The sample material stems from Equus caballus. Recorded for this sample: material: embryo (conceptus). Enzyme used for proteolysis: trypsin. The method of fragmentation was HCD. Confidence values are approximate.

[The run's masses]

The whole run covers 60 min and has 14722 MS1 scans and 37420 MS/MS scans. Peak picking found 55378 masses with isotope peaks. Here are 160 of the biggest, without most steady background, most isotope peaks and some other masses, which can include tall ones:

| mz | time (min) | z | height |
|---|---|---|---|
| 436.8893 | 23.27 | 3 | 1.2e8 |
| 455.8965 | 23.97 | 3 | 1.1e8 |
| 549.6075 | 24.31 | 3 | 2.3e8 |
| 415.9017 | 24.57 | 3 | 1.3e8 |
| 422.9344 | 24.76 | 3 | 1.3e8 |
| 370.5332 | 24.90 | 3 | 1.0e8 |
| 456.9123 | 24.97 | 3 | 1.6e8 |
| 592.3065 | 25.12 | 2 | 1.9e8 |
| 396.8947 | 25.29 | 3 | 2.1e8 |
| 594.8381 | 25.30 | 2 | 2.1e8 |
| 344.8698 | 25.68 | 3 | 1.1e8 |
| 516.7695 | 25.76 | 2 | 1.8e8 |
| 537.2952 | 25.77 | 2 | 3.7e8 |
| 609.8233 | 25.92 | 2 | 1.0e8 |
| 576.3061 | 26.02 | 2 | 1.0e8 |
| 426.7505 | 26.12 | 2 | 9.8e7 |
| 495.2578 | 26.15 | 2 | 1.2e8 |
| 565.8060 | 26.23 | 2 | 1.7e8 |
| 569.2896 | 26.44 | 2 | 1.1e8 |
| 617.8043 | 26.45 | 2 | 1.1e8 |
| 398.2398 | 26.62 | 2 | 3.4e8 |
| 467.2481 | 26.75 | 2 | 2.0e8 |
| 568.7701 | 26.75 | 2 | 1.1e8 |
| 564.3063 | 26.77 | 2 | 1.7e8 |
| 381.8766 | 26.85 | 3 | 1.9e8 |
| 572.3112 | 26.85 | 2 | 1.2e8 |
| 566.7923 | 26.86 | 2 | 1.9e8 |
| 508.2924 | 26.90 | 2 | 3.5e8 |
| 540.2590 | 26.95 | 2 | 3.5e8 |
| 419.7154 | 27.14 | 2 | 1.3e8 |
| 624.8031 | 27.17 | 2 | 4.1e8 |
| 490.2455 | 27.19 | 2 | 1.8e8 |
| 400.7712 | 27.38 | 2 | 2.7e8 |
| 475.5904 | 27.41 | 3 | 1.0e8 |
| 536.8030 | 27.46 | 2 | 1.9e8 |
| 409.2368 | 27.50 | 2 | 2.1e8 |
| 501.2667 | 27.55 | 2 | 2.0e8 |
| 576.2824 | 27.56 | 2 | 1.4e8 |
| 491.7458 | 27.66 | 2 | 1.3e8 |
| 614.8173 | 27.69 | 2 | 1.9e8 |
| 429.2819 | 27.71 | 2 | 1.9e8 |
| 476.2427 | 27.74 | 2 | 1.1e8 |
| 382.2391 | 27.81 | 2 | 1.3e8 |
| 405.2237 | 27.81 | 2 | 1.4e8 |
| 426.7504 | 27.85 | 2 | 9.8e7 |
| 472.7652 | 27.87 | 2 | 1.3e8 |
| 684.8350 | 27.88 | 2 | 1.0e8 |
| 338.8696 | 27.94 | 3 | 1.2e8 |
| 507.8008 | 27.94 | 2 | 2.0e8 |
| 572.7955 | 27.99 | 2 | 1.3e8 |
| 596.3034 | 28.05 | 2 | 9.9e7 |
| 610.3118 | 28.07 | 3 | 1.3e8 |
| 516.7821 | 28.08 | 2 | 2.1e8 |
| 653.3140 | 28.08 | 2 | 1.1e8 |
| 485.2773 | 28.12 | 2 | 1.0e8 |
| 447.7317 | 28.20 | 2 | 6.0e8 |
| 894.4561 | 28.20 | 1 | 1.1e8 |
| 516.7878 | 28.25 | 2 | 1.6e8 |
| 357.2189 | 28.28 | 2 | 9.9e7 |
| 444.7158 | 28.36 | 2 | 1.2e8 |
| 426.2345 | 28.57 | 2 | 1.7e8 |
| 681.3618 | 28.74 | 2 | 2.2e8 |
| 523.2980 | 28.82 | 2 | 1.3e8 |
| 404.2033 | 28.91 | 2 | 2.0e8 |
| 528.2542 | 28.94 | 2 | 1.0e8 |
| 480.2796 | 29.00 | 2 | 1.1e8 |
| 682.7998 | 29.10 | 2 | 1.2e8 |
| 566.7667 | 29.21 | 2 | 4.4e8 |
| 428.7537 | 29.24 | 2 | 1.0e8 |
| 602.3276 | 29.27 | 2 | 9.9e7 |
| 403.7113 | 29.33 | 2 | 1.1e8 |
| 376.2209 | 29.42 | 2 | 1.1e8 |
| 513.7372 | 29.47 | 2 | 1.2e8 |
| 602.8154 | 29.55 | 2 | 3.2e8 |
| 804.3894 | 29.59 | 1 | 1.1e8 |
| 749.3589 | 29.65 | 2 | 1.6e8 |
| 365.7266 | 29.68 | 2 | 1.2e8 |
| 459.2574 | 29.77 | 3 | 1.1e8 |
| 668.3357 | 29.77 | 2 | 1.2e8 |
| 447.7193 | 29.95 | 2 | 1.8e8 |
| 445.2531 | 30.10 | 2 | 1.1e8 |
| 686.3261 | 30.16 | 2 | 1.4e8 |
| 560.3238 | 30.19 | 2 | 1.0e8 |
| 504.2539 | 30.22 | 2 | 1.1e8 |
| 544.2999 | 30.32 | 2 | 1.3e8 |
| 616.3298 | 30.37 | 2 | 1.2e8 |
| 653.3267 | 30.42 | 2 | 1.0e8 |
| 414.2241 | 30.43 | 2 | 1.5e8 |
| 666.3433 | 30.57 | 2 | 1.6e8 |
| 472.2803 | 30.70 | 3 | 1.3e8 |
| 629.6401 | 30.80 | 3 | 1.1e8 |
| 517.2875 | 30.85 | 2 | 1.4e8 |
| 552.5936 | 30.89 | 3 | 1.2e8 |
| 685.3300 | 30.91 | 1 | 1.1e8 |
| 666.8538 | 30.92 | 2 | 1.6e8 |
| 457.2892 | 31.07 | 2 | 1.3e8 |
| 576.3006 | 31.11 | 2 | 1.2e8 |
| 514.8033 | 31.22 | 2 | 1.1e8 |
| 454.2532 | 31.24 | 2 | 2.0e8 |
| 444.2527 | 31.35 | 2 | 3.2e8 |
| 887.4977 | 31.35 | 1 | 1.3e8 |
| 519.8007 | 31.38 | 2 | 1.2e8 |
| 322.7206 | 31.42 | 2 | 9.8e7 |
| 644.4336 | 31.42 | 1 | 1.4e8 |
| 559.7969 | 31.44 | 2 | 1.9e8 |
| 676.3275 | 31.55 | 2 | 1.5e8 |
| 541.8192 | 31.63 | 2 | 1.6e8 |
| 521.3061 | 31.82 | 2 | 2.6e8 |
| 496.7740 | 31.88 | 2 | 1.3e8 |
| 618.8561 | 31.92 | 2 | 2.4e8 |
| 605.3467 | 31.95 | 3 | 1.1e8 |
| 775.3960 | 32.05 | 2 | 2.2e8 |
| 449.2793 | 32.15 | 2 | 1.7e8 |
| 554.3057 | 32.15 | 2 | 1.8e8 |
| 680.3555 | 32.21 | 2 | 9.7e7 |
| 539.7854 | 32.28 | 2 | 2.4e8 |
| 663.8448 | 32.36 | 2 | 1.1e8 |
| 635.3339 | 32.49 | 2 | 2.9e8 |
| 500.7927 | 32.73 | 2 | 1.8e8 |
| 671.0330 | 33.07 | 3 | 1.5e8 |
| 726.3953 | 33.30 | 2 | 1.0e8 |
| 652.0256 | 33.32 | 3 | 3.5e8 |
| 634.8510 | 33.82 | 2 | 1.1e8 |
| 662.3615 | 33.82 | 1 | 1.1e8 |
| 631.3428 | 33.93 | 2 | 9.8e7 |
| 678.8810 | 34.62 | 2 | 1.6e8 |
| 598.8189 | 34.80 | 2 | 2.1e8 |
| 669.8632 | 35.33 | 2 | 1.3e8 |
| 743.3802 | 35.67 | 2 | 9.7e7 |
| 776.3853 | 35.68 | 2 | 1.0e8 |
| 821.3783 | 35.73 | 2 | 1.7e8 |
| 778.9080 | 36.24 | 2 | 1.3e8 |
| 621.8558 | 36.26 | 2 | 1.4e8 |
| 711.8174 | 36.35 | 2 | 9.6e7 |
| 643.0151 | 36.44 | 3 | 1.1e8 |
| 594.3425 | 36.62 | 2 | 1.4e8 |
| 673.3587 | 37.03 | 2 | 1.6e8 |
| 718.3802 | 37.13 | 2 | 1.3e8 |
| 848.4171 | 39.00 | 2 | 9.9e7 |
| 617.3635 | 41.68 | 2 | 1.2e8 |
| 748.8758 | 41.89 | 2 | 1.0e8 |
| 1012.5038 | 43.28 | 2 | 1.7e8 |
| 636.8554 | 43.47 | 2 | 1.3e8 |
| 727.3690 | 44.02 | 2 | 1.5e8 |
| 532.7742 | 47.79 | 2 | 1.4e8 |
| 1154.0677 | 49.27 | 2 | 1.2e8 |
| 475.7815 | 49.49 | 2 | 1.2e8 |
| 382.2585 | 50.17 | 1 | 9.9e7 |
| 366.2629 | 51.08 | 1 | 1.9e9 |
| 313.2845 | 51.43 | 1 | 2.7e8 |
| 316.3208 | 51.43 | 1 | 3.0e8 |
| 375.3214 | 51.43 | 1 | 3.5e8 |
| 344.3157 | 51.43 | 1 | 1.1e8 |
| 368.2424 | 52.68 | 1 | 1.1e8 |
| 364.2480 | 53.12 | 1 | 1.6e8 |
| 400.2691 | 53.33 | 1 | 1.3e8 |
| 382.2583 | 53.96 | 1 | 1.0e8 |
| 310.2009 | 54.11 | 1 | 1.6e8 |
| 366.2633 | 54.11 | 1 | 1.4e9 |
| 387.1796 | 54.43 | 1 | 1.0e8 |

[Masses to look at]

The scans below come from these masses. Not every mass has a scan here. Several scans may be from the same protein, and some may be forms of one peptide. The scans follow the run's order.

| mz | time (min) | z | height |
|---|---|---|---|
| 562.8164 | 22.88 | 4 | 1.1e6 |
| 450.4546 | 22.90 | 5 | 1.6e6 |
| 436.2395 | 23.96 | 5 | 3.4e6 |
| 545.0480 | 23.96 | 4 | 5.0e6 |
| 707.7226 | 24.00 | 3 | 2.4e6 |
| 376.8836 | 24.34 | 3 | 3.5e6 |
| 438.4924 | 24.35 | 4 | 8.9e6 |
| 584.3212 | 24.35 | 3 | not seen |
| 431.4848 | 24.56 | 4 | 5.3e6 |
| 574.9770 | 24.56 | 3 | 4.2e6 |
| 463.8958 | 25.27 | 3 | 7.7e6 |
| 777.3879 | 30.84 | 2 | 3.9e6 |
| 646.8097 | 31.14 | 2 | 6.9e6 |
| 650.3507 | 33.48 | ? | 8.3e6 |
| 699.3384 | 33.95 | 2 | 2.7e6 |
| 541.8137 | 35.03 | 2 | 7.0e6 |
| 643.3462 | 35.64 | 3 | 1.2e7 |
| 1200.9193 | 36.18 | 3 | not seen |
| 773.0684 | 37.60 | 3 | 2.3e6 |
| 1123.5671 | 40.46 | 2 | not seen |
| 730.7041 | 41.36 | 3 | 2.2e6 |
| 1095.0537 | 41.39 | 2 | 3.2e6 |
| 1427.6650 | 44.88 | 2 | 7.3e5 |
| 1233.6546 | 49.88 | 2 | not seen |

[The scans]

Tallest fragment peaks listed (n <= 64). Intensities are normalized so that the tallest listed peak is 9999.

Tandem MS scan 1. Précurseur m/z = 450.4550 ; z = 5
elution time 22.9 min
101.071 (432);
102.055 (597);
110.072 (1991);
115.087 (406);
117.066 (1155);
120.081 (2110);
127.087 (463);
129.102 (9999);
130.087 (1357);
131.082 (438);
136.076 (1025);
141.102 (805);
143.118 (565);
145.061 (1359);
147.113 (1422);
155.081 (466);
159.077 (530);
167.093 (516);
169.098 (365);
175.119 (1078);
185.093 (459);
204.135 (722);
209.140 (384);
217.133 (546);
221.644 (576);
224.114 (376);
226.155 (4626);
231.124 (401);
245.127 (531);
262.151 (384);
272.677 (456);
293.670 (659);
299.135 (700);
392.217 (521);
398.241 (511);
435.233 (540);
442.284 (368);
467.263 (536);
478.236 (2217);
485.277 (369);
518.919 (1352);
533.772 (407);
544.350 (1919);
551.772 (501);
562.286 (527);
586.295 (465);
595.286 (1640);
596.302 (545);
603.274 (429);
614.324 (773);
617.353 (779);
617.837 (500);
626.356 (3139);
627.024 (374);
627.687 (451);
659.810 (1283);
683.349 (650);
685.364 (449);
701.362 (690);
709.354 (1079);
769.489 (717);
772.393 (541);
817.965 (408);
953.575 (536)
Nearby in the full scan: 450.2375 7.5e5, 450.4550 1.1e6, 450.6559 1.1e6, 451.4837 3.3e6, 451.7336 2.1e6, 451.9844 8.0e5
Candidates:
  SGPKPFSAPKPGGSPSPKPATKK, 99%
Source protein: Adenylyl cyclase-associated protein (A0A9L0R5P4)
Annotated peaks: y1 = 147.113 | y5 = 544.350 | y5 2+ = 272.677 | y7 = 769.489 | y9 = 953.575 | y13 2+ = 626.356 | y17 2+ = 817.965 | y19 3+ = 627.024 | b2 = 145.061 | b5 = 467.263 | b6 = 614.324 | b7 = 701.362 | b8 = 772.393 | b9 2+ = 435.233 | y1-H2O = 129.102 | y1-NH3 = 130.087 | y13-H2O 2+ = 617.353 | y13-NH3 2+ = 617.837 | b7-H2O = 683.349 | b13-NH3 2+ = 596.302 | a2 = 117.066 | int(PGGS) = 299.135 | int(KPAT) = 398.241 | imm. F = 120.081

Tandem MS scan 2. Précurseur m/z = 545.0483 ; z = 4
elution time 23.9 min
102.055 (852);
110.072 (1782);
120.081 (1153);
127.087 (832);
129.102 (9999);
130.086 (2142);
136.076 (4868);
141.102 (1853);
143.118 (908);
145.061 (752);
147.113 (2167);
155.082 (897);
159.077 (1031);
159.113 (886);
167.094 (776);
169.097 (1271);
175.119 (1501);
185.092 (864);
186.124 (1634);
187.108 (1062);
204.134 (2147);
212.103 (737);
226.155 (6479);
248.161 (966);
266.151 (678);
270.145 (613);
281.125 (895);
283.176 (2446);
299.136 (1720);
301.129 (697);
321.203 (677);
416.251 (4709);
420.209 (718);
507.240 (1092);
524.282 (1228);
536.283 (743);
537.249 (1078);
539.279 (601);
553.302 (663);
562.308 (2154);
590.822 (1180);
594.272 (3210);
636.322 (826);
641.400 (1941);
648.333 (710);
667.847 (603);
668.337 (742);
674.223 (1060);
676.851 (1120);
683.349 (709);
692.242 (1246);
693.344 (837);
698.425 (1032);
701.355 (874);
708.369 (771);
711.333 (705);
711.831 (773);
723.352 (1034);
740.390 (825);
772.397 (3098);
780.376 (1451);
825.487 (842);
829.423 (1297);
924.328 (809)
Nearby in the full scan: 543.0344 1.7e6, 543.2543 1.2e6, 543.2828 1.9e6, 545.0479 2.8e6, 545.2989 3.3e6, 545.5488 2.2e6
Candidates:
  [Carbamidomethyl]-SGPKPFSAPKPGGSPSPKPATK, 20%
  SGPKPFSAPK[Carbamidomethyl]PGGSPSPKPATK, 10%
Localization is not certain.
Source protein: Adenylyl cyclase-associated protein (A0A9L0R5P4), if the peptide is right
Annotated peaks (first sequence): y1 = 147.113 | y2 = 248.161 | y4 = 416.251 | y6 = 641.400 | y6 2+ = 321.203 | y8 = 825.487 | y12 2+ = 562.308 | b1 = 145.061 | b3 = 299.136 | b5 = 524.282 | b8 = 829.423 | b14 2+ = 676.851 | y1-H2O = 129.102 | y1-NH3 = 130.086 | y12-H2O 2+ = 553.302 | b3-H2O = 281.125 | b14-H2O 2+ = 667.847 | b14-NH3 2+ = 668.337 | int(PGG) = 212.103 | int(PAT) = 270.145 | int(GPK) = 283.176 | imm. F = 120.081

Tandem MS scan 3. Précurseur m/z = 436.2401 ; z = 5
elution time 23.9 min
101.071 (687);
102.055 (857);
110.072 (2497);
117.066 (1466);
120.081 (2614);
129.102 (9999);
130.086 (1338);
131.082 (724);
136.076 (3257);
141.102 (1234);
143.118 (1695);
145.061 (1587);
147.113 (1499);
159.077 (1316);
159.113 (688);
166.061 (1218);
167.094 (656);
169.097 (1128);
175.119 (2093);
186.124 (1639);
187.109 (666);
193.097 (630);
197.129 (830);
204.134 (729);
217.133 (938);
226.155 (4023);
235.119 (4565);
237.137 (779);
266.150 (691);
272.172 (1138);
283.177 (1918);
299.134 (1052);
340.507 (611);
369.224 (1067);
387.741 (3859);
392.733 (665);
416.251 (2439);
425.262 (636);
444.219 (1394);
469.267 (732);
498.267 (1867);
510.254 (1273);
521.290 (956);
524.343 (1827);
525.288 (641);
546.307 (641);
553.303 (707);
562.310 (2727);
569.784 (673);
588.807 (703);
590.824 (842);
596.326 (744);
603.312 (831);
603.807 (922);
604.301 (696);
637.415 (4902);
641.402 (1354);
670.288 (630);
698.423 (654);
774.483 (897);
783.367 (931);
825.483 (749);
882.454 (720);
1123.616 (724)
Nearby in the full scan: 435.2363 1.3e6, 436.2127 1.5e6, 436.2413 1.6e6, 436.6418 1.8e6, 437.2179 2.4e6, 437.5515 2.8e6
Candidates:
  [Carbamidomethyl]-SGPKPFSAPKPGGSPSPKPATK, 25%
  SGPKPFSAPK[Carbamidomethyl]PGGSPSPKPATK, 10%
  SGPK[Carbamidomethyl]PFSAPKPGGSPSPKPATK, 5%
Localization is not certain.
Source protein: Adenylyl cyclase-associated protein (A0A9L0R5P4), if the peptide is right
Annotated peaks (first sequence): y1 = 147.113 | y4 = 416.251 | y6 = 641.402 | y8 = 825.483 | y12 = 1123.616 | y12 2+ = 562.310 | b1 = 145.061 | b3 = 299.134 | y1-H2O = 129.102 | y1-NH3 = 130.086 | y12-H2O 2+ = 553.303 | a1 = 117.066 | imm. F = 120.081

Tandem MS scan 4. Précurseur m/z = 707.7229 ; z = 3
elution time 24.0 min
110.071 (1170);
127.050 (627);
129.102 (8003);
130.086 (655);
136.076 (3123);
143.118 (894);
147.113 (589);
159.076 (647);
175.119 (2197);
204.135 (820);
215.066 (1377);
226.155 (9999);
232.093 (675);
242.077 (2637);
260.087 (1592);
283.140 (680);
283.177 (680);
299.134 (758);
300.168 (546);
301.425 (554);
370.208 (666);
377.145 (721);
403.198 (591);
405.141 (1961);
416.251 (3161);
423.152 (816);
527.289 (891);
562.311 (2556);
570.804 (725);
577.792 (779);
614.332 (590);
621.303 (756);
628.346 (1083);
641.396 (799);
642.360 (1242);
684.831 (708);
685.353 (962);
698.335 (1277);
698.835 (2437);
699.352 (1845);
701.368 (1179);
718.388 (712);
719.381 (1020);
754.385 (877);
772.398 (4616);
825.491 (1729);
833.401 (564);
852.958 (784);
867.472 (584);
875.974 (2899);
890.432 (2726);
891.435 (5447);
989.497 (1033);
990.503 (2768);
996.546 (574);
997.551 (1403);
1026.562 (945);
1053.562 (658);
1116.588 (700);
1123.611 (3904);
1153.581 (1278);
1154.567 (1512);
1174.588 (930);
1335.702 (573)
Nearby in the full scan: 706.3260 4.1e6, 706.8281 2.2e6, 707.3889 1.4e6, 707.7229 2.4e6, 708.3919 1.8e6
Candidates:
  SGPKPFSAPKPGGSPSPKPATK at M+1, 90%
Source protein: Adenylyl cyclase-associated protein (A0A9L0R5P4)
Annotated peaks: y1 = 147.113 | y4 = 416.251 | y6 = 641.396 | y8 = 825.491 | y11 = 1026.562 | y12 = 1123.611 | y12 2+ = 562.311 | y18 2+ = 875.974 | b4 = 370.208 | b6 = 614.332 | b7 = 701.368 | b8 = 772.398 | b10 = 997.551 | b18 2+ = 852.958 | y1-H2O = 129.102 | y1-NH3 = 130.086 | y18-NH3 2+ = 867.472 | b2-H2O = 127.050 | b8-H2O = 754.385 | int(GPK) = 283.177 | int(PGGS) = 299.134 | int(PFSA) = 403.198 | int(PKPFSA) = 628.346

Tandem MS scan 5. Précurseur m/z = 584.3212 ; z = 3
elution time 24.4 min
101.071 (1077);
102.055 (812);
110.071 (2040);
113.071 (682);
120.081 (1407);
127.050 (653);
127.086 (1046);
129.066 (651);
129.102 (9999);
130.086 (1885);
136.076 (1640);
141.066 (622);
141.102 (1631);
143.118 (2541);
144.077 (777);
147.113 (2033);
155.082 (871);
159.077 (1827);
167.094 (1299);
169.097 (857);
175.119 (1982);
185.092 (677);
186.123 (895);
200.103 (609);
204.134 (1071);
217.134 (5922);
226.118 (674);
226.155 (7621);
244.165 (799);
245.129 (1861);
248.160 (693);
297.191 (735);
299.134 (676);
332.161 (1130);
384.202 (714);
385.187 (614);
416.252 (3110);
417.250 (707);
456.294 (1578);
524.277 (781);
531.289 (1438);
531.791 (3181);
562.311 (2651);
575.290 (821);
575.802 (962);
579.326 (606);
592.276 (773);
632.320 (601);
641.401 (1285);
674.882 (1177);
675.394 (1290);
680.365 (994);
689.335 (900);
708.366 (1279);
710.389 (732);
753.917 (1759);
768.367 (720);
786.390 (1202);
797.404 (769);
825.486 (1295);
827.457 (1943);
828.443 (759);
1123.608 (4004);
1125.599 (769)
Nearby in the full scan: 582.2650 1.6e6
Candidates:
  PFSAPKPGGSPSPKPATK, 99%
Source protein: Adenylyl cyclase-associated protein (A0A9L0R5P4)
Annotated peaks: y1 = 147.113 | y2 = 248.160 | y4 = 416.252 | y6 = 641.401 | y8 = 825.486 | y12 = 1123.608 | y12 2+ = 562.311 | y14 2+ = 674.882 | y16 2+ = 753.917 | y17 2+ = 827.457 | b2 = 245.129 | b3 = 332.161 | y1-H2O = 129.102 | y1-NH3 = 130.086 | b4-H2O = 385.187 | b7-NH3 = 708.366 | a2 = 217.134 | int(APK) = 297.191 | int(PGGS) = 299.134 | imm. F = 120.081

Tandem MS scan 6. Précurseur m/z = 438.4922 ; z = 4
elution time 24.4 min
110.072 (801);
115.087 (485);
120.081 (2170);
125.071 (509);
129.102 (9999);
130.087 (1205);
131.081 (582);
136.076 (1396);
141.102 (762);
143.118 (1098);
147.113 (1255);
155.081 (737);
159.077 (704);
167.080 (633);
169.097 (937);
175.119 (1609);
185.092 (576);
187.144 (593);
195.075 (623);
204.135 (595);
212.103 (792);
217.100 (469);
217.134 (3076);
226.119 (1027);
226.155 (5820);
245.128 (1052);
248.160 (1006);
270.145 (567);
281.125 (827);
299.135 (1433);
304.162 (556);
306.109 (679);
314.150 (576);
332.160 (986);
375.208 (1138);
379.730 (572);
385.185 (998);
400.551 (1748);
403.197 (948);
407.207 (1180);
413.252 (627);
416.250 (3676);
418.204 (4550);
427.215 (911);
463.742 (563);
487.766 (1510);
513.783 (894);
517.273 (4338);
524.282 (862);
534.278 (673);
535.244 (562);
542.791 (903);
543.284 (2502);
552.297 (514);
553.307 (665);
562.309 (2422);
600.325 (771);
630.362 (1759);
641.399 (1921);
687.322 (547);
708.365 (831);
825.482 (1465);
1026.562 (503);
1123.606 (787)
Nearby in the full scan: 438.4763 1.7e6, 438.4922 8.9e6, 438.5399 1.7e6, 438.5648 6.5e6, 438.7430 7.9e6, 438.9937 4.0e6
The same neutral mass as scan 5, in a different charge state and at about the same time. The peaks in common include that scan's b3, y1, y2, y4, y6, y8, y12 and y12 2+.
Candidates:
  PFSAPKPGGSPSPKPATK, 99%
Source protein: Adenylyl cyclase-associated protein (A0A9L0R5P4)
Annotated peaks: y1 = 147.113 | y2 = 248.160 | y4 = 416.250 | y6 = 641.399 | y8 = 825.482 | y11 = 1026.562 | y11 2+ = 513.783 | y12 = 1123.606 | y12 2+ = 562.309 | y12 3+ = 375.208 | b2 = 245.128 | b3 = 332.160 | b4 = 403.197 | b10 2+ = 463.742 | y1-H2O = 129.102 | y1-NH3 = 130.087 | y12-H2O 2+ = 553.307 | b3-H2O = 314.150 | b4-H2O = 385.185 | b7-NH3 = 708.365 | a2 = 217.134 | a3 = 304.162 | int(PGG) = 212.103 | int(PAT) = 270.145 | int(PGGS) = 299.135 | int(PKPGGS) = 524.282 | imm. F = 120.081

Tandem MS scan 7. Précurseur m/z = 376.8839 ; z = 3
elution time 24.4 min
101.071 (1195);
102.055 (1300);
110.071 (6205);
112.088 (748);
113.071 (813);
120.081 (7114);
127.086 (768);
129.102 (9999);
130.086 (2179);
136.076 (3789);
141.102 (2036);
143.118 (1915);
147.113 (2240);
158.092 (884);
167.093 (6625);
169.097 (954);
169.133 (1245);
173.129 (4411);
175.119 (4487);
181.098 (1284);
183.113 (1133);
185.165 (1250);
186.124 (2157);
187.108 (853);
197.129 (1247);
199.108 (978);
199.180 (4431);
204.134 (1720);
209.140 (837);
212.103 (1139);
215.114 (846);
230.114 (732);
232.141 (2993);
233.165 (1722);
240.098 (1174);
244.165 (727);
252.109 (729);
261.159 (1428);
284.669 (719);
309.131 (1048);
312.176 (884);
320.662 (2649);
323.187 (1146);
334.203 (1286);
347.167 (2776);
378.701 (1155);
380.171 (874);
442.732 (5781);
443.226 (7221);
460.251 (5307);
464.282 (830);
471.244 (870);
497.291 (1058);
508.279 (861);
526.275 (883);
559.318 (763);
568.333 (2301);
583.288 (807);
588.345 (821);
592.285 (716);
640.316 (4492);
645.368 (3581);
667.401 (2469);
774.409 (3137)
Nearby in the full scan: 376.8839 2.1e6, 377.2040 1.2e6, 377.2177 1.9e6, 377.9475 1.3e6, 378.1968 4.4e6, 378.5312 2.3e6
Candidates:
  LIQEGKLD[Carbamidomethyl]R, 75%
Source protein: NADH dehydrogenase [ubiquinone] 1 beta subcomplex subunit 4 (NDUFB4, A0A9L0RIM7), if the peptide is right
Annotated peaks: y1 = 175.119 | y2 = 347.167 | y3 = 460.251 | y4 = 588.345 | y5 = 645.368 | y5 2+ = 323.187 | y6 = 774.409 | y8 2+ = 508.279 | y1-NH3 = 158.092 | y3-NH3 = 443.226 | y6-H2O 2+ = 378.701 | y7-H2O 2+ = 442.732 | a2 = 199.180 | imm. Q = 101.071 | imm. E = 102.055 | imm. R-NH3 = 112.088

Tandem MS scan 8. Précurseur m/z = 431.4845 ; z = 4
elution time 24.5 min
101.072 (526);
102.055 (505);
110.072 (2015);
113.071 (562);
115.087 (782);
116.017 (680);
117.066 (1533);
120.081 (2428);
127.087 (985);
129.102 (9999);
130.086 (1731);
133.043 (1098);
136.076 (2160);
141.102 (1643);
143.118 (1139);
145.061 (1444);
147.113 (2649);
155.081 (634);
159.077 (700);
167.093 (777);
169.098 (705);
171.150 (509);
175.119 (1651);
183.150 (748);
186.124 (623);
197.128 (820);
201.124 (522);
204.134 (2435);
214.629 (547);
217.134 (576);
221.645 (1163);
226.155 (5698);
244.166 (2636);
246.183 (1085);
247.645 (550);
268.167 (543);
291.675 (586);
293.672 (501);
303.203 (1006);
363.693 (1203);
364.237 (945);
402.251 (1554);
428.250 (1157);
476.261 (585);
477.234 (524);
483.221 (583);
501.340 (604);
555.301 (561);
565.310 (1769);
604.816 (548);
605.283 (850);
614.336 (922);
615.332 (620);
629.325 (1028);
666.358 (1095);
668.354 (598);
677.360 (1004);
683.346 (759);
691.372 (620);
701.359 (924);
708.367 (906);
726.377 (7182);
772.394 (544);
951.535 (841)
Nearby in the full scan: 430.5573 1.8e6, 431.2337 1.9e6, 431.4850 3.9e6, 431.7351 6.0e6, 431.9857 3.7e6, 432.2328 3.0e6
Relative to scan 1, the neutral mass is about 525.33 Da lighter. Recurring here: scan 1's b2, b6, b7, b8 and y1. Shifted by that mass, divided by the ion's charge: that scan's y7 to 244.166 (y2 here), y9 to 428.250 (y4 here), y13 2+ to 363.693 (y8 2+ here), y17 2+ to 555.301 (y12 2+ here).
Candidates:
  SGPKPFSAPKPGGSPSPK, 99%
Source protein: Adenylyl cyclase-associated protein (A0A9L0R5P4)
Annotated peaks: y1 = 147.113 | y2 = 244.166 | y4 = 428.250 | y4 2+ = 214.629 | y7 = 629.325 | y8 = 726.377 | y8 2+ = 363.693 | y10 = 951.535 | y10 2+ = 476.261 | y12 2+ = 555.301 | y14 2+ = 677.360 | b2 = 145.061 | b6 = 614.336 | b7 = 701.359 | b8 = 772.394 | b13 2+ = 604.816 | y1-H2O = 129.102 | y1-NH3 = 130.086 | y2-H2O = 226.155 | y8-H2O = 708.367 | y14-H2O 2+ = 668.354 | b7-H2O = 683.346 | a2 = 117.066 | int(PGGSPS) = 483.221 | imm. F = 120.081

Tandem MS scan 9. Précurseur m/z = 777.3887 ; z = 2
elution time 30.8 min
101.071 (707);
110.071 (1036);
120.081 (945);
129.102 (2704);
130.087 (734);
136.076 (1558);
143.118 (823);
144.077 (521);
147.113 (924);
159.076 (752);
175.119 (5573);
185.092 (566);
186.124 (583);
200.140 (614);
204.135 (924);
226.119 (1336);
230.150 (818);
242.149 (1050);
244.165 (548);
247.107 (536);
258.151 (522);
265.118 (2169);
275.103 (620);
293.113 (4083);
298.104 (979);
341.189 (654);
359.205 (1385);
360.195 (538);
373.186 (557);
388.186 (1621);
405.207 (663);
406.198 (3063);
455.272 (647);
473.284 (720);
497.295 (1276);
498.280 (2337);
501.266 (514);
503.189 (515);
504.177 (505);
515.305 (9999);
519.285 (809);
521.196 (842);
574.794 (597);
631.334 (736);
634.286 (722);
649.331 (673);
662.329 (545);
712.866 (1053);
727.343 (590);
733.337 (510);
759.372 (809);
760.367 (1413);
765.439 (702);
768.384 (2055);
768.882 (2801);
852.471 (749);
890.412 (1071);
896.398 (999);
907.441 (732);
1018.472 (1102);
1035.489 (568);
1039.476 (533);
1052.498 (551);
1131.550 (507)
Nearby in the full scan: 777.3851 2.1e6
Candidates:
  EYLLQYNDPSRR, 99%
Source protein: NADH dehydrogenase [ubiquinone] 1 beta subcomplex subunit 4 (NDUFB4, A0A9L0RIM7)
Annotated peaks: y1 = 175.119 | y4 = 515.305 | y7 = 907.441 | y8 = 1035.489 | y9 2+ = 574.794 | y10 2+ = 631.334 | y11 2+ = 712.866 | b2 = 293.113 | b3 = 406.198 | b4 = 519.285 | b8 = 1039.476 | y4-H2O = 497.295 | y4-NH3 = 498.280 | y6-NH3 = 727.343 | y7-NH3 = 890.412 | y8-NH3 = 1018.472 | y9-NH3 = 1131.550 | b2-H2O = 275.103 | b3-H2O = 388.186 | b4-H2O = 501.266 | a2 = 265.118 | precursor-H2O 2+ = 768.384 | precursor-NH3 2+ = 768.882 | int(PS) = 185.092 | int(LQ) = 242.149 | int(QYND) = 521.196 | imm. Q = 101.071 | imm. Y = 136.076

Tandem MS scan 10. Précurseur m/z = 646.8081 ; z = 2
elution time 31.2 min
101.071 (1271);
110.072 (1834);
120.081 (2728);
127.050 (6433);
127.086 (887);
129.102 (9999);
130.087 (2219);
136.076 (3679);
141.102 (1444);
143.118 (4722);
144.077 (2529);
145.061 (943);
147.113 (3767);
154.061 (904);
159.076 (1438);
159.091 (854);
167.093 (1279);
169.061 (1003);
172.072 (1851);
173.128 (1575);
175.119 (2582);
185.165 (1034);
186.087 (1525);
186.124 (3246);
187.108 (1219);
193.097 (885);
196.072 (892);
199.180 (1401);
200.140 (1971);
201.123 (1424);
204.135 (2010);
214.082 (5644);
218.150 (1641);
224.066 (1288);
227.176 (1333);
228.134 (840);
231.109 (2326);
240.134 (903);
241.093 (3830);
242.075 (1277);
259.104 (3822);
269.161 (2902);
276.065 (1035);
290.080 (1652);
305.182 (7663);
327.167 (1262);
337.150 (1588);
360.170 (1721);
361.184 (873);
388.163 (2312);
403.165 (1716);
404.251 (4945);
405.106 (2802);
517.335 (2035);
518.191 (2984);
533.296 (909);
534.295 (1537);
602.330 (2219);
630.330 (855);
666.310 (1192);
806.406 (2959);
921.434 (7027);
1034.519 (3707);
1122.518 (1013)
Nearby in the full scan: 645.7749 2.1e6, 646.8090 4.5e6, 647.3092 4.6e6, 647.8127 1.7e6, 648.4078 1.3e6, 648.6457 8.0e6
Candidates:
  [Carbamidomethyl]-NSLDC[Carbamidomethyl]EIVSAK, 85%
Source protein: Adenylyl cyclase-associated protein (A0A9L0R5P4)
Annotated peaks: y1 = 147.113 | y2 = 218.150 | y3 = 305.182 | y4 = 404.251 | y5 = 517.335 | y7 = 806.406 | y8 = 921.434 | y9 = 1034.519 | b1 = 172.072 | b2 = 259.104 | y1-H2O = 129.102 | y1-NH3 = 130.087 | y2-H2O = 200.140 | y2-NH3 = 201.123 | b2-H2O = 241.093 | b2-NH3 = 242.075 | a1 = 144.077 | a2 = 231.109 | int(C[Carbamidomethyl]EI) = 403.165 | int(DC[Carbamidomethyl]E) = 405.106 | int(LDC[Carbamidomethyl]E) = 518.191

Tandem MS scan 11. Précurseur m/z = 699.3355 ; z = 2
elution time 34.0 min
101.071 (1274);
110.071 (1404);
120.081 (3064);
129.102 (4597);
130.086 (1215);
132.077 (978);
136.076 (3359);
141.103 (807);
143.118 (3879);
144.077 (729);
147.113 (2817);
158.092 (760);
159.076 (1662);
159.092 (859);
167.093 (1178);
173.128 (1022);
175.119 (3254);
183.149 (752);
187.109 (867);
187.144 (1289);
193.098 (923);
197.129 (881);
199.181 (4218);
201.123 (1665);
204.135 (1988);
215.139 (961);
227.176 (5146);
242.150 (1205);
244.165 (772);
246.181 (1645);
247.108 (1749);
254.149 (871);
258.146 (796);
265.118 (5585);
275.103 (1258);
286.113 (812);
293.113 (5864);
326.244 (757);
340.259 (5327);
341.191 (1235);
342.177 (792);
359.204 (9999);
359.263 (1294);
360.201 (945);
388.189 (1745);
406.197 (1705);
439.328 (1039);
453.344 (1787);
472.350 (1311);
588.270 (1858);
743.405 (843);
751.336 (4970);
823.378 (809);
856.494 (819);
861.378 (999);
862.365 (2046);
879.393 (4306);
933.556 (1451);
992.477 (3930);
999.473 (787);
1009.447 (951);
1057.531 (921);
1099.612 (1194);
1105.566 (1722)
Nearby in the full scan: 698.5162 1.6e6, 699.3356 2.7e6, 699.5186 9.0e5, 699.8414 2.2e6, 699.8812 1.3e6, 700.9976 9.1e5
Against scan 9, the neutral mass is about 156.11 Da lighter. The peaks in common include that scan's b2, b3 and y1. Moved by the same mass: scan 9's y4 to 359.204 (y3 here), y7 to 751.336 (y6 here), y8 to 879.393 (y7 here).
Candidates:
  EYLLQYNDPSR, 99%
Source protein: NADH dehydrogenase [ubiquinone] 1 beta subcomplex subunit 4 (NDUFB4, A0A9L0RIM7)
Annotated peaks: y1 = 175.119 | y3 = 359.204 | y5 = 588.270 | y6 = 751.336 | y7 = 879.393 | y8 = 992.477 | y9 = 1105.566 | b2 = 293.113 | b3 = 406.197 | y1-NH3 = 158.092 | y3-H2O = 341.191 | y3-NH3 = 342.177 | y7-H2O = 861.378 | y7-NH3 = 862.365 | b2-H2O = 275.103 | b3-H2O = 388.189 | a2 = 265.118 | int(LL-CO) = 199.181 | int(LL) = 227.176 | int(LQ) = 242.150 | imm. Q = 101.071 | imm. Y = 136.076

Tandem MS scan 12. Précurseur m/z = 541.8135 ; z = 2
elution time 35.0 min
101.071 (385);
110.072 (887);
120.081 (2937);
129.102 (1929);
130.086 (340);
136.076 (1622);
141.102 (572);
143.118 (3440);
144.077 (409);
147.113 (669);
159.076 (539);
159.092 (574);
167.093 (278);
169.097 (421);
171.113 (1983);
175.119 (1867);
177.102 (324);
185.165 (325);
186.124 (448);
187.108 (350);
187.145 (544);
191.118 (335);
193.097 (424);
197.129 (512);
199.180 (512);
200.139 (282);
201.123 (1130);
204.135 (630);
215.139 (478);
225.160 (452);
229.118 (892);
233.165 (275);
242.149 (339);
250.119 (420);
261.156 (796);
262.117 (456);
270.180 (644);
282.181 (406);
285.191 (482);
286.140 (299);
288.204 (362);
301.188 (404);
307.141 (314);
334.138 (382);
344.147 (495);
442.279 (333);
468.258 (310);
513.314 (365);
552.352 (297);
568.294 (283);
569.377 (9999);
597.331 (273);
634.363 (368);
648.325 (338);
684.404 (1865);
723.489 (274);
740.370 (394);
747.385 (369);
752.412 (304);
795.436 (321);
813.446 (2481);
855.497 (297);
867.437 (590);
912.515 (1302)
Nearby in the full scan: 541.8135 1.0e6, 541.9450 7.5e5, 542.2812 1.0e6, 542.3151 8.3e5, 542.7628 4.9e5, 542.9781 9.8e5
Candidates:
  GLVEDPALLR, 99%
Source protein: NADH dehydrogenase [ubiquinone] 1 beta subcomplex subunit 4 (NDUFB4, A0A9L0RIM7)
Annotated peaks: y1 = 175.119 | y2 = 288.204 | y5 = 569.377 | y5 2+ = 285.191 | y6 = 684.404 | y7 = 813.446 | y8 = 912.515 | b2 = 171.113 | b3 = 270.180 | y5-NH3 = 552.352 | a2 = 143.118 | int(PA-CO) = 141.102 | int(PA) = 169.097 | int(VE-CO) = 201.123 | int(VE) = 229.118 | int(PAL) = 282.181 | int(VED) = 344.147

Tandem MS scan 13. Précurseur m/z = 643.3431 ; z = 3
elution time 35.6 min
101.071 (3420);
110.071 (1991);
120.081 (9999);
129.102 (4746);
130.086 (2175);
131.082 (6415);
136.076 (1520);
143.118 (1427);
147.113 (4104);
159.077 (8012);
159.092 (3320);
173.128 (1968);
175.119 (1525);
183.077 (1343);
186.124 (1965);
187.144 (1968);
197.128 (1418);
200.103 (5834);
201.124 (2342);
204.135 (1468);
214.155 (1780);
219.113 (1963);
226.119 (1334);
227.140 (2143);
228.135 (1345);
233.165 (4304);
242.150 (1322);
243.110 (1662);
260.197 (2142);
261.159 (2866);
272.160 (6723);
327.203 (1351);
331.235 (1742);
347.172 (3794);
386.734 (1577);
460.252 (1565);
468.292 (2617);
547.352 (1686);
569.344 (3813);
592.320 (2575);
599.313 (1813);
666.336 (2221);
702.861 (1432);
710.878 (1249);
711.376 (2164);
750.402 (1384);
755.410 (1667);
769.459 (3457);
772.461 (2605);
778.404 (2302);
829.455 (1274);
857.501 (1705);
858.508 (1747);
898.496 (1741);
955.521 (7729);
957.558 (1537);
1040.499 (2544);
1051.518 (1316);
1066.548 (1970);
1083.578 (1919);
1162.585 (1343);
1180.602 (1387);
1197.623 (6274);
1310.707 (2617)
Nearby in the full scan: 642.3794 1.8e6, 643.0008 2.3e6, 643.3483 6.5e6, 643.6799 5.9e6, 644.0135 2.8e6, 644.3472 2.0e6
Candidates:
  SALFAQINQGESITHALK, 99%
Source protein: Adenylyl cyclase-associated protein (A0A9L0R5P4)
Annotated peaks: y1 = 147.113 | y2 = 260.197 | y3 = 331.235 | y4 = 468.292 | y5 = 569.344 | y7 = 769.459 | y8 = 898.496 | y9 = 955.521 | y10 = 1083.578 | y11 = 1197.623 | y11 2+ = 599.313 | y12 = 1310.707 | y14 2+ = 755.410 | b2 = 159.077 | b3 = 272.160 | y1-H2O = 129.102 | y1-NH3 = 130.086 | y10-NH3 = 1066.548 | y11-NH3 = 1180.602 | y13-H2O 2+ = 710.878 | y13-NH3 2+ = 711.376 | a2 = 131.082 | int(SI-CO) = 173.128 | int(AQ) = 200.103 | int(SI) = 201.124 | int(QI-CO) = 214.155 | int(FA) = 219.113 | int(IN) = 228.135 | int(LF-CO) = 233.165 | int(QI) = 242.150 | int(NQ) = 243.110 | int(LF) = 261.159 | int(FAQ) = 347.172 | int(LFAQ) = 460.252 | imm. Q = 101.071 | imm. H = 110.071 | imm. F = 120.081

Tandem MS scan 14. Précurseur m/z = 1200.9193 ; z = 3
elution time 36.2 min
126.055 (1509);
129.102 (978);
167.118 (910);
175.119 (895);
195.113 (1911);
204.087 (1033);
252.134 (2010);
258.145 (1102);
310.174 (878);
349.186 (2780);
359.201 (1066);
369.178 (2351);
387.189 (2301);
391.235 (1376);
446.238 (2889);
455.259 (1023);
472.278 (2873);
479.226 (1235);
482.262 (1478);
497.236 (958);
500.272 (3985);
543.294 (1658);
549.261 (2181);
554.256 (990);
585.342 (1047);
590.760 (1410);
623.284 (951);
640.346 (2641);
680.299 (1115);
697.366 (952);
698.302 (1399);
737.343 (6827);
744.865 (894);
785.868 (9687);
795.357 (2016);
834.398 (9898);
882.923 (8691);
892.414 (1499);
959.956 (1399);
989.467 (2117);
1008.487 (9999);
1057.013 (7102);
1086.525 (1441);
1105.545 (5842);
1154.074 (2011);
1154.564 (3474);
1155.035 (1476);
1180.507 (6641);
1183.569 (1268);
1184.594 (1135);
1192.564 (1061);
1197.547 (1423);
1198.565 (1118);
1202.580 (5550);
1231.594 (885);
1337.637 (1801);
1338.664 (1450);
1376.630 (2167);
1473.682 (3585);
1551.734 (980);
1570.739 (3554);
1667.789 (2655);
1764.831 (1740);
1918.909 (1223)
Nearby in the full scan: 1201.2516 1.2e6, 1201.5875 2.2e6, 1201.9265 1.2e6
Candidates:
  ELSGLPSGPSAGSGPPPPPPGPPPPPVPTSSGSDESASR, 90%
Source protein: Adenylyl cyclase-associated protein (A0A9L0R5P4)
Annotated peaks: y1 = 175.119 | y5 = 549.261 | y12 = 1180.507 | y12 2+ = 590.760 | y14 = 1376.630 | y15 = 1473.682 | y15 2+ = 737.343 | y16 = 1570.739 | y16 2+ = 785.868 | y17 = 1667.789 | y17 2+ = 834.398 | y18 = 1764.831 | y18 2+ = 882.923 | y20 = 1918.909 | y20 2+ = 959.956 | y21 2+ = 1008.487 | y22 2+ = 1057.013 | y23 2+ = 1105.545 | y24 2+ = 1154.074 | y25 2+ = 1202.580 | y29 2+ = 1338.664 | b4 = 387.189 | b5 = 500.272 | y14-NH3 2+ = 680.299 | b4-H2O = 369.178 | b5-H2O = 482.262 | a5 = 472.278 | int(PP-CO) = 167.118 | int(PP) = 195.113 | int(GPP) = 252.134 | int(LSG) = 258.145 | int(GPPP) = 349.186 | int(PPPV) = 391.235 | int(PPPPG) = 446.238 | int(PSGPSA) = 497.236 | int(PPPPPG) = 543.294 | int(PPPPPV) = 585.342

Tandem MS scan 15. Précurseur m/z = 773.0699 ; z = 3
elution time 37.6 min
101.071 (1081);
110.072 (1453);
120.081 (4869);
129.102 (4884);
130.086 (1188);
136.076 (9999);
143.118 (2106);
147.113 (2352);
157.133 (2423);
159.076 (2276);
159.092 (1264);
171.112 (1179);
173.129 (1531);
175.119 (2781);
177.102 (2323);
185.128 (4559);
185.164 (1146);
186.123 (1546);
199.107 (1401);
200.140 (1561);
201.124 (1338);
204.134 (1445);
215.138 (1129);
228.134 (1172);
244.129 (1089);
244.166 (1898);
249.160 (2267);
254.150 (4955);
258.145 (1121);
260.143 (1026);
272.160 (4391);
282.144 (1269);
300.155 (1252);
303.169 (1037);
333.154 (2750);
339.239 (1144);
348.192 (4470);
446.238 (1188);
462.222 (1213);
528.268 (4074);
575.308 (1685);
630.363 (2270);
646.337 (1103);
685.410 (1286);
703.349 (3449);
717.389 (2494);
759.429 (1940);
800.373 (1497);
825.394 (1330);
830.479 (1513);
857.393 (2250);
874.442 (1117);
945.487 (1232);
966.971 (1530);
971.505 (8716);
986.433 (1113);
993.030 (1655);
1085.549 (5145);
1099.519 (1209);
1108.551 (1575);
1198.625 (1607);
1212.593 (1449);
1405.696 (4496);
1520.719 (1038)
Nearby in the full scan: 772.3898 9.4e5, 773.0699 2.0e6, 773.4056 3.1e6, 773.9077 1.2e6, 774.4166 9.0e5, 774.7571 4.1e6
Candidates:
  LASLPTTLDPAEYDISPETRK, 99%
Source protein: NADH dehydrogenase [ubiquinone] 1 beta subcomplex subunit 4 (NDUFB4, A0A9L0RIM7)
Annotated peaks: y1 = 147.113 | y5 = 630.363 | y6 = 717.389 | y7 = 830.479 | y8 = 945.487 | y9 = 1108.551 | y12 = 1405.696 | y12 2+ = 703.349 | y13 = 1520.719 | y17 2+ = 966.971 | b2 = 185.128 | b3 = 272.160 | y1-H2O = 129.102 | y1-NH3 = 130.086 | b3-H2O = 254.150 | a2 = 157.133 | a3 = 244.166 | int(PTT-H2O) = 282.144 | int(PTT) = 300.155 | int(PTTLD) = 528.268 | imm. Y = 136.076

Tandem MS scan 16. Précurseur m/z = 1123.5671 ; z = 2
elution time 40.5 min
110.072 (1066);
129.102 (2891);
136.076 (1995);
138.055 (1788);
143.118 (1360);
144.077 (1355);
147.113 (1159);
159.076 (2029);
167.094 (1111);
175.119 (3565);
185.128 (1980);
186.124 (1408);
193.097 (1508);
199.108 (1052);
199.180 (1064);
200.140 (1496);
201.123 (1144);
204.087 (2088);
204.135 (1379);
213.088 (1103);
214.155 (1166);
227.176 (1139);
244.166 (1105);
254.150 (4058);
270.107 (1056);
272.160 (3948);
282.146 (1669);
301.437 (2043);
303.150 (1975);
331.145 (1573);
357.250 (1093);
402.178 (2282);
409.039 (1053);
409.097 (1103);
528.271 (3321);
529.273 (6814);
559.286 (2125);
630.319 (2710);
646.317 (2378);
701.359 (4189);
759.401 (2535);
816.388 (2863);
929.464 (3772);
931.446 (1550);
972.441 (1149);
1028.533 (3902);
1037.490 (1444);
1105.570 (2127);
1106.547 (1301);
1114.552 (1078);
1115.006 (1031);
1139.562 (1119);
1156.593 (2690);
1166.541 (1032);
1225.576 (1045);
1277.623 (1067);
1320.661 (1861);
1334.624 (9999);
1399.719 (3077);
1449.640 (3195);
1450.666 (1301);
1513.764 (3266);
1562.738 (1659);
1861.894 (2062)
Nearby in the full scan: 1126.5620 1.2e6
Relative to scan 15, the neutral mass is about 71.07 Da lighter. Recurring here: that scan's b2 and b3. Moved by the same mass: that scan's y5 to 559.286 (y4 here), y6 to 646.317 (y5 here), y7 to 759.401 (y6 here), y9 to 1037.490 (y8 here), y12 to 1334.624 (y11 here).
Candidates:
  LASLPTTLDPAEYDISPE[Carbamidomethyl]TR, 70%
Source protein: NADH dehydrogenase [ubiquinone] 1 beta subcomplex subunit 4 (NDUFB4, A0A9L0RIM7), if the peptide is right
Annotated peaks: y1 = 175.119 | y4 = 559.286 | y5 = 646.317 | y6 = 759.401 | y8 = 1037.490 | y9 = 1166.541 | y11 = 1334.624 | y12 = 1449.640 | y13 = 1562.738 | y16 = 1861.894 | y16 2+ = 931.446 | b2 = 185.128 | b3 = 272.160 | b3-H2O = 254.150 | a3 = 244.166 | precursor-H2O 2+ = 1114.552 | int(PTTLD) = 528.271 | imm. Y = 136.076

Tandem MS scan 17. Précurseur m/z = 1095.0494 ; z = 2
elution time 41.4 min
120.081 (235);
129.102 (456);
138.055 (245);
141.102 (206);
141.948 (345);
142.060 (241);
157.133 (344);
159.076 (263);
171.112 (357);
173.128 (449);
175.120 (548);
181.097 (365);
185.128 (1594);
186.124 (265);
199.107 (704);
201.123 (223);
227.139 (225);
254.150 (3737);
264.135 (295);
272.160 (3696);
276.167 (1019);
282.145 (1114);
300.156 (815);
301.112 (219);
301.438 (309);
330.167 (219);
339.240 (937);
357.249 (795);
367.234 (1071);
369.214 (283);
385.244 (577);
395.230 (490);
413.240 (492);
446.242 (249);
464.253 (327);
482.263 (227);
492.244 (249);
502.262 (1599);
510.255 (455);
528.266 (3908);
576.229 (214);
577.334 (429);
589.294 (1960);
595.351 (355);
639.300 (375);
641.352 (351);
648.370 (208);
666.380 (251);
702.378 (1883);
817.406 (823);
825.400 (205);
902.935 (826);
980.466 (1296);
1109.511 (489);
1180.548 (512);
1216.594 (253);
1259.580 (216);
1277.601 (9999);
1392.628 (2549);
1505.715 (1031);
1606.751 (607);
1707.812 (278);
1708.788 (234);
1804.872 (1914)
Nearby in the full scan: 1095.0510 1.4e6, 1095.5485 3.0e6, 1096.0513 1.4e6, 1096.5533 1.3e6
Against scan 15, this peptide measures about 128.10 Da lighter. The peaks in common include that scan's b2 and b3. Shifted by that mass: scan 15's y5 to 502.262 (y4 here), y6 to 589.294 (y5 here), y7 to 702.378 (y6 here), y9 to 980.466 (y8 here), y12 to 1277.601 (y11 here).
Candidates:
  LASLPTTLDPAEYDISPETR, 99%
Source protein: NADH dehydrogenase [ubiquinone] 1 beta subcomplex subunit 4 (NDUFB4, A0A9L0RIM7)
Annotated peaks: y1 = 175.120 | y2 = 276.167 | y4 = 502.262 | y5 = 589.294 | y6 = 702.378 | y7 = 817.406 | y8 = 980.466 | y9 = 1109.511 | y10 = 1180.548 | y11 = 1277.601 | y11 2+ = 639.300 | y12 = 1392.628 | y13 = 1505.715 | y14 = 1606.751 | y15 = 1707.812 | y16 = 1804.872 | y16 2+ = 902.935 | b2 = 185.128 | b3 = 272.160 | b4 = 385.244 | y11-H2O = 1259.580 | b3-H2O = 254.150 | b4-H2O = 367.234 | b7-H2O = 666.380 | a2 = 157.133 | a4 = 357.249 | int(AS) = 159.076 | int(PT-CO) = 171.112 | int(SL-CO) = 173.128 | int(PT-H2O) = 181.097 | int(PT) = 199.107 | int(SL) = 201.123 | int(PTT-H2O) = 282.145 | int(PTT) = 300.156 | int(TLD) = 330.167 | int(ASLP) = 369.214 | int(LPTT) = 413.240 | int(PTTLD) = 528.266 | int(PAEYD) = 576.229

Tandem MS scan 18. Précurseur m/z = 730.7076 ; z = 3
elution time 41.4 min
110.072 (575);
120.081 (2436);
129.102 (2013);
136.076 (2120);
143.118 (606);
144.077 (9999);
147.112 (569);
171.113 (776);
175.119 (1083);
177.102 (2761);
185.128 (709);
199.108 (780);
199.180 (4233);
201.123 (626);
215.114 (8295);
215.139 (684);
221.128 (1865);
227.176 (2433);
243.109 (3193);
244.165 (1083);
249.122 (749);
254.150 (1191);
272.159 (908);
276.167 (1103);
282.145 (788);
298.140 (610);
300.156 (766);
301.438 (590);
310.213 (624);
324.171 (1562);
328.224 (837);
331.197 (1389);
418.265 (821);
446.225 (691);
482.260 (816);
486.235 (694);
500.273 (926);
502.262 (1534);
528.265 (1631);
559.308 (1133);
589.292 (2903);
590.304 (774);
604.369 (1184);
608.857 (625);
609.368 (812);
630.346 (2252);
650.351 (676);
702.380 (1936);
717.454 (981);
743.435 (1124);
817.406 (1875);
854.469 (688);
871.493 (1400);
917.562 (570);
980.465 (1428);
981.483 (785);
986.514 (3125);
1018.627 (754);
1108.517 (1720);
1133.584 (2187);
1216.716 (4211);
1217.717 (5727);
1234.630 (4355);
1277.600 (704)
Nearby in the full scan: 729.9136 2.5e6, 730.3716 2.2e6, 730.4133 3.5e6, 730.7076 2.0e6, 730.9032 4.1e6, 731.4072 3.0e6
Candidates:
  LASLPTTLDPAEYDISPETR at M+1, 99%
Source protein: NADH dehydrogenase [ubiquinone] 1 beta subcomplex subunit 4 (NDUFB4, A0A9L0RIM7)
Annotated peaks: y1 = 175.119 | y2 = 276.167 | y4 = 502.262 | y5 = 589.292 | y6 = 702.380 | y7 = 817.406 | y8 = 980.465 | y11 = 1277.600 | b2 = 185.128 | b3 = 272.159 | b3-H2O = 254.150 | a3 = 244.165 | imm. Y = 136.076

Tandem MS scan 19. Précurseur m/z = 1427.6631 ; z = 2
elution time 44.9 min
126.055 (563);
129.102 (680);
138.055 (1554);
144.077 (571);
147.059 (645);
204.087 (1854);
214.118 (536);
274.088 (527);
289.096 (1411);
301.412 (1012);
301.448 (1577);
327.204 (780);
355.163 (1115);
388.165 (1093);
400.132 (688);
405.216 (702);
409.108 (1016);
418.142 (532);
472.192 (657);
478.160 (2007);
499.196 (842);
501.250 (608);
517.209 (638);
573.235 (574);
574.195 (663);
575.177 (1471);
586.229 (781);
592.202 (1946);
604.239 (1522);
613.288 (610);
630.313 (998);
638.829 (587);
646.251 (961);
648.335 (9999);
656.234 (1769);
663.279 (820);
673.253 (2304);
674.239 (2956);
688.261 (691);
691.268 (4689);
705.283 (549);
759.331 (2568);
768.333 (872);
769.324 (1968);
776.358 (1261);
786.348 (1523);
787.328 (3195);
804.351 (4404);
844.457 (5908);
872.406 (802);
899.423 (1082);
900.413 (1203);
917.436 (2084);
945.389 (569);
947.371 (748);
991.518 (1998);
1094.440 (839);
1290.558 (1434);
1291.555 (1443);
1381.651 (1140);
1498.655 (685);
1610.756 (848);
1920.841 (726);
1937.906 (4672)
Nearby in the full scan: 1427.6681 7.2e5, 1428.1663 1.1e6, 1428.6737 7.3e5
Candidates: no peptide assigned

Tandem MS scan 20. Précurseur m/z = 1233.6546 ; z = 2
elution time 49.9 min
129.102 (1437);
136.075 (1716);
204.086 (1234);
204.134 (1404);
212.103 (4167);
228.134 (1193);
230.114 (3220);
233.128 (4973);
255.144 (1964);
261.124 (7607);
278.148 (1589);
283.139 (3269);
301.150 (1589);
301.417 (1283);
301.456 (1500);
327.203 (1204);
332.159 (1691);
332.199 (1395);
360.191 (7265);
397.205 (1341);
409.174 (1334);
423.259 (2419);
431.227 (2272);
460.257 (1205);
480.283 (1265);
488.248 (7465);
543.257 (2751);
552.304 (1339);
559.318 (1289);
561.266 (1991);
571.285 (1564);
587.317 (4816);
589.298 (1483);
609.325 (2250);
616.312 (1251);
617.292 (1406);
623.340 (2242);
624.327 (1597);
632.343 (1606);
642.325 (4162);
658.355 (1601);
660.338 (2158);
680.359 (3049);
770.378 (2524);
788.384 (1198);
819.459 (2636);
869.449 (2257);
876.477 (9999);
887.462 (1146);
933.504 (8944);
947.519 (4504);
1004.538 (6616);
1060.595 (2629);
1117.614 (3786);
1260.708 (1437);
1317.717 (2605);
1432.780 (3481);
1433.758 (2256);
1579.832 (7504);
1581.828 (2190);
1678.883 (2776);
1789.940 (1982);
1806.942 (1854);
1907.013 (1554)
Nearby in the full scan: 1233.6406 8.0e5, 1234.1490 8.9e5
Candidates:
  AGTAPYVQVFDSLLAGPVAE[Carbamidomethyl]YLK, 55%
  AGTAPYVQVFD[Carbamidomethyl]SLLAGPVAEYLK, 15%
Localization is not certain.
Source protein: Adenylyl cyclase-associated protein (A0A9L0R5P4), if the peptide is right
Annotated peaks (first sequence): y3 = 423.259 | y4 = 609.325 | y5 = 680.359 | y7 = 876.477 | y8 = 933.504 | y9 = 1004.538 | y10 = 1117.614 | y12 = 1317.717 | y13 = 1432.780 | y14 = 1579.832 | y15 = 1678.883 | y16 = 1806.942 | b3 = 230.114 | b4 = 301.150 | b6 = 561.266 | b7 = 660.338 | b8 = 788.384 | b9 = 887.462 | y1-H2O = 129.102 | y16-NH3 = 1789.940 | b3-H2O = 212.103 | b4-H2O = 283.139 | b6-H2O = 543.257 | b7-H2O = 642.325 | b8-H2O = 770.378 | b9-H2O = 869.449 | a7 = 632.343 | int(VQ) = 228.134 | int(PY-CO) = 233.128 | int(PY) = 261.124 | int(VQV) = 327.203 | int(APY) = 332.159 | int(PYV) = 360.191 | int(APYV) = 431.227 | int(PYVQ) = 488.248 | int(PYVQV) = 587.317 | int(PVAE[Carbamidomethyl]Y) = 617.292 | imm. Y = 136.075

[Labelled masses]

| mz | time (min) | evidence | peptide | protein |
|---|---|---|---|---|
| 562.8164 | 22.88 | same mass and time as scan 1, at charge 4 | SGPKPFSAPKPGGSPSPKPATKK | Adenylyl cyclase-associated protein (A0A9L0R5P4) |
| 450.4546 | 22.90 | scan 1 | SGPKPFSAPKPGGSPSPKPATKK | Adenylyl cyclase-associated protein (A0A9L0R5P4) |
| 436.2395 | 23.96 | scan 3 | [Carbamidomethyl]-SGPKPFSAPKPGGSPSPKPATK (only a guess) | Adenylyl cyclase-associated protein (A0A9L0R5P4), if the peptide is right |
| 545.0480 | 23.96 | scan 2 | [Carbamidomethyl]-SGPKPFSAPKPGGSPSPKPATK (only a guess) | Adenylyl cyclase-associated protein (A0A9L0R5P4), if the peptide is right |
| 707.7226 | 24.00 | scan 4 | SGPKPFSAPKPGGSPSPKPATK at M+1 | Adenylyl cyclase-associated protein (A0A9L0R5P4) |
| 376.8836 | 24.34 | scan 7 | LIQEGKLD[Carbamidomethyl]R (uncertain) | NDUFB4, if the peptide is right |
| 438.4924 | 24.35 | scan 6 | PFSAPKPGGSPSPKPATK | Adenylyl cyclase-associated protein (A0A9L0R5P4) |
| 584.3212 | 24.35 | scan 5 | PFSAPKPGGSPSPKPATK | Adenylyl cyclase-associated protein (A0A9L0R5P4) |
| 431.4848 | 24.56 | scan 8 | SGPKPFSAPKPGGSPSPK | Adenylyl cyclase-associated protein (A0A9L0R5P4) |
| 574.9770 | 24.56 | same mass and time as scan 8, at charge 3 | SGPKPFSAPKPGGSPSPK | Adenylyl cyclase-associated protein (A0A9L0R5P4) |
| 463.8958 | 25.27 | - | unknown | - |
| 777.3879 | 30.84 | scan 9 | EYLLQYNDPSRR | NDUFB4 |
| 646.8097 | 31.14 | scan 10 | [Carbamidomethyl]-NSLDC[Carbamidomethyl]EIVSAK | Adenylyl cyclase-associated protein (A0A9L0R5P4) |
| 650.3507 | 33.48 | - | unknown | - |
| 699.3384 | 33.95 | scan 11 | EYLLQYNDPSR | NDUFB4 |
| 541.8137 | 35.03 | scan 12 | GLVEDPALLR | NDUFB4 |
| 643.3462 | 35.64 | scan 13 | SALFAQINQGESITHALK | Adenylyl cyclase-associated protein (A0A9L0R5P4) |
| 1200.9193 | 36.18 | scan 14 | ELSGLPSGPSAGSGPPPPPPGPPPPPVPTSSGSDESASR | Adenylyl cyclase-associated protein (A0A9L0R5P4) |
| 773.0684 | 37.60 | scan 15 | LASLPTTLDPAEYDISPETRK | NDUFB4 |
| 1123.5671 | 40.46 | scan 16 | LASLPTTLDPAEYDISPE[Carbamidomethyl]TR (uncertain) | NDUFB4, if the peptide is right |
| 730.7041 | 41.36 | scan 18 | LASLPTTLDPAEYDISPETR at M+1 | NDUFB4 |
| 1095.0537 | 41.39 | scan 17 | LASLPTTLDPAEYDISPETR | NDUFB4 |
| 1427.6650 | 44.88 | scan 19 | unknown | - |
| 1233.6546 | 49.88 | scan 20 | AGTAPYVQVFDSLLAGPVAE[Carbamidomethyl]YLK (uncertain) | Adenylyl cyclase-associated protein (A0A9L0R5P4), if the peptide is right |

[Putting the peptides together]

- Scans 1, 4, 5, 6, 8, 10, 13 and 14: 7 peptides of Adenylyl cyclase-associated protein (A0A9L0R5P4). These scans cover residues 233-289, 312-334 and 440-450 of its 492 residues. Scans 2, 3 and 20 may belong here too.
- Scans 9, 11, 12, 15, 17 and 18: 5 peptides of NADH dehydrogenase [ubiquinone] 1 beta subcomplex subunit 4 (NDUFB4, A0A9L0RIM7). These scans cover residues 11-31 and 46-67 of its 129 residues. Scans 7 and 16 may belong here too.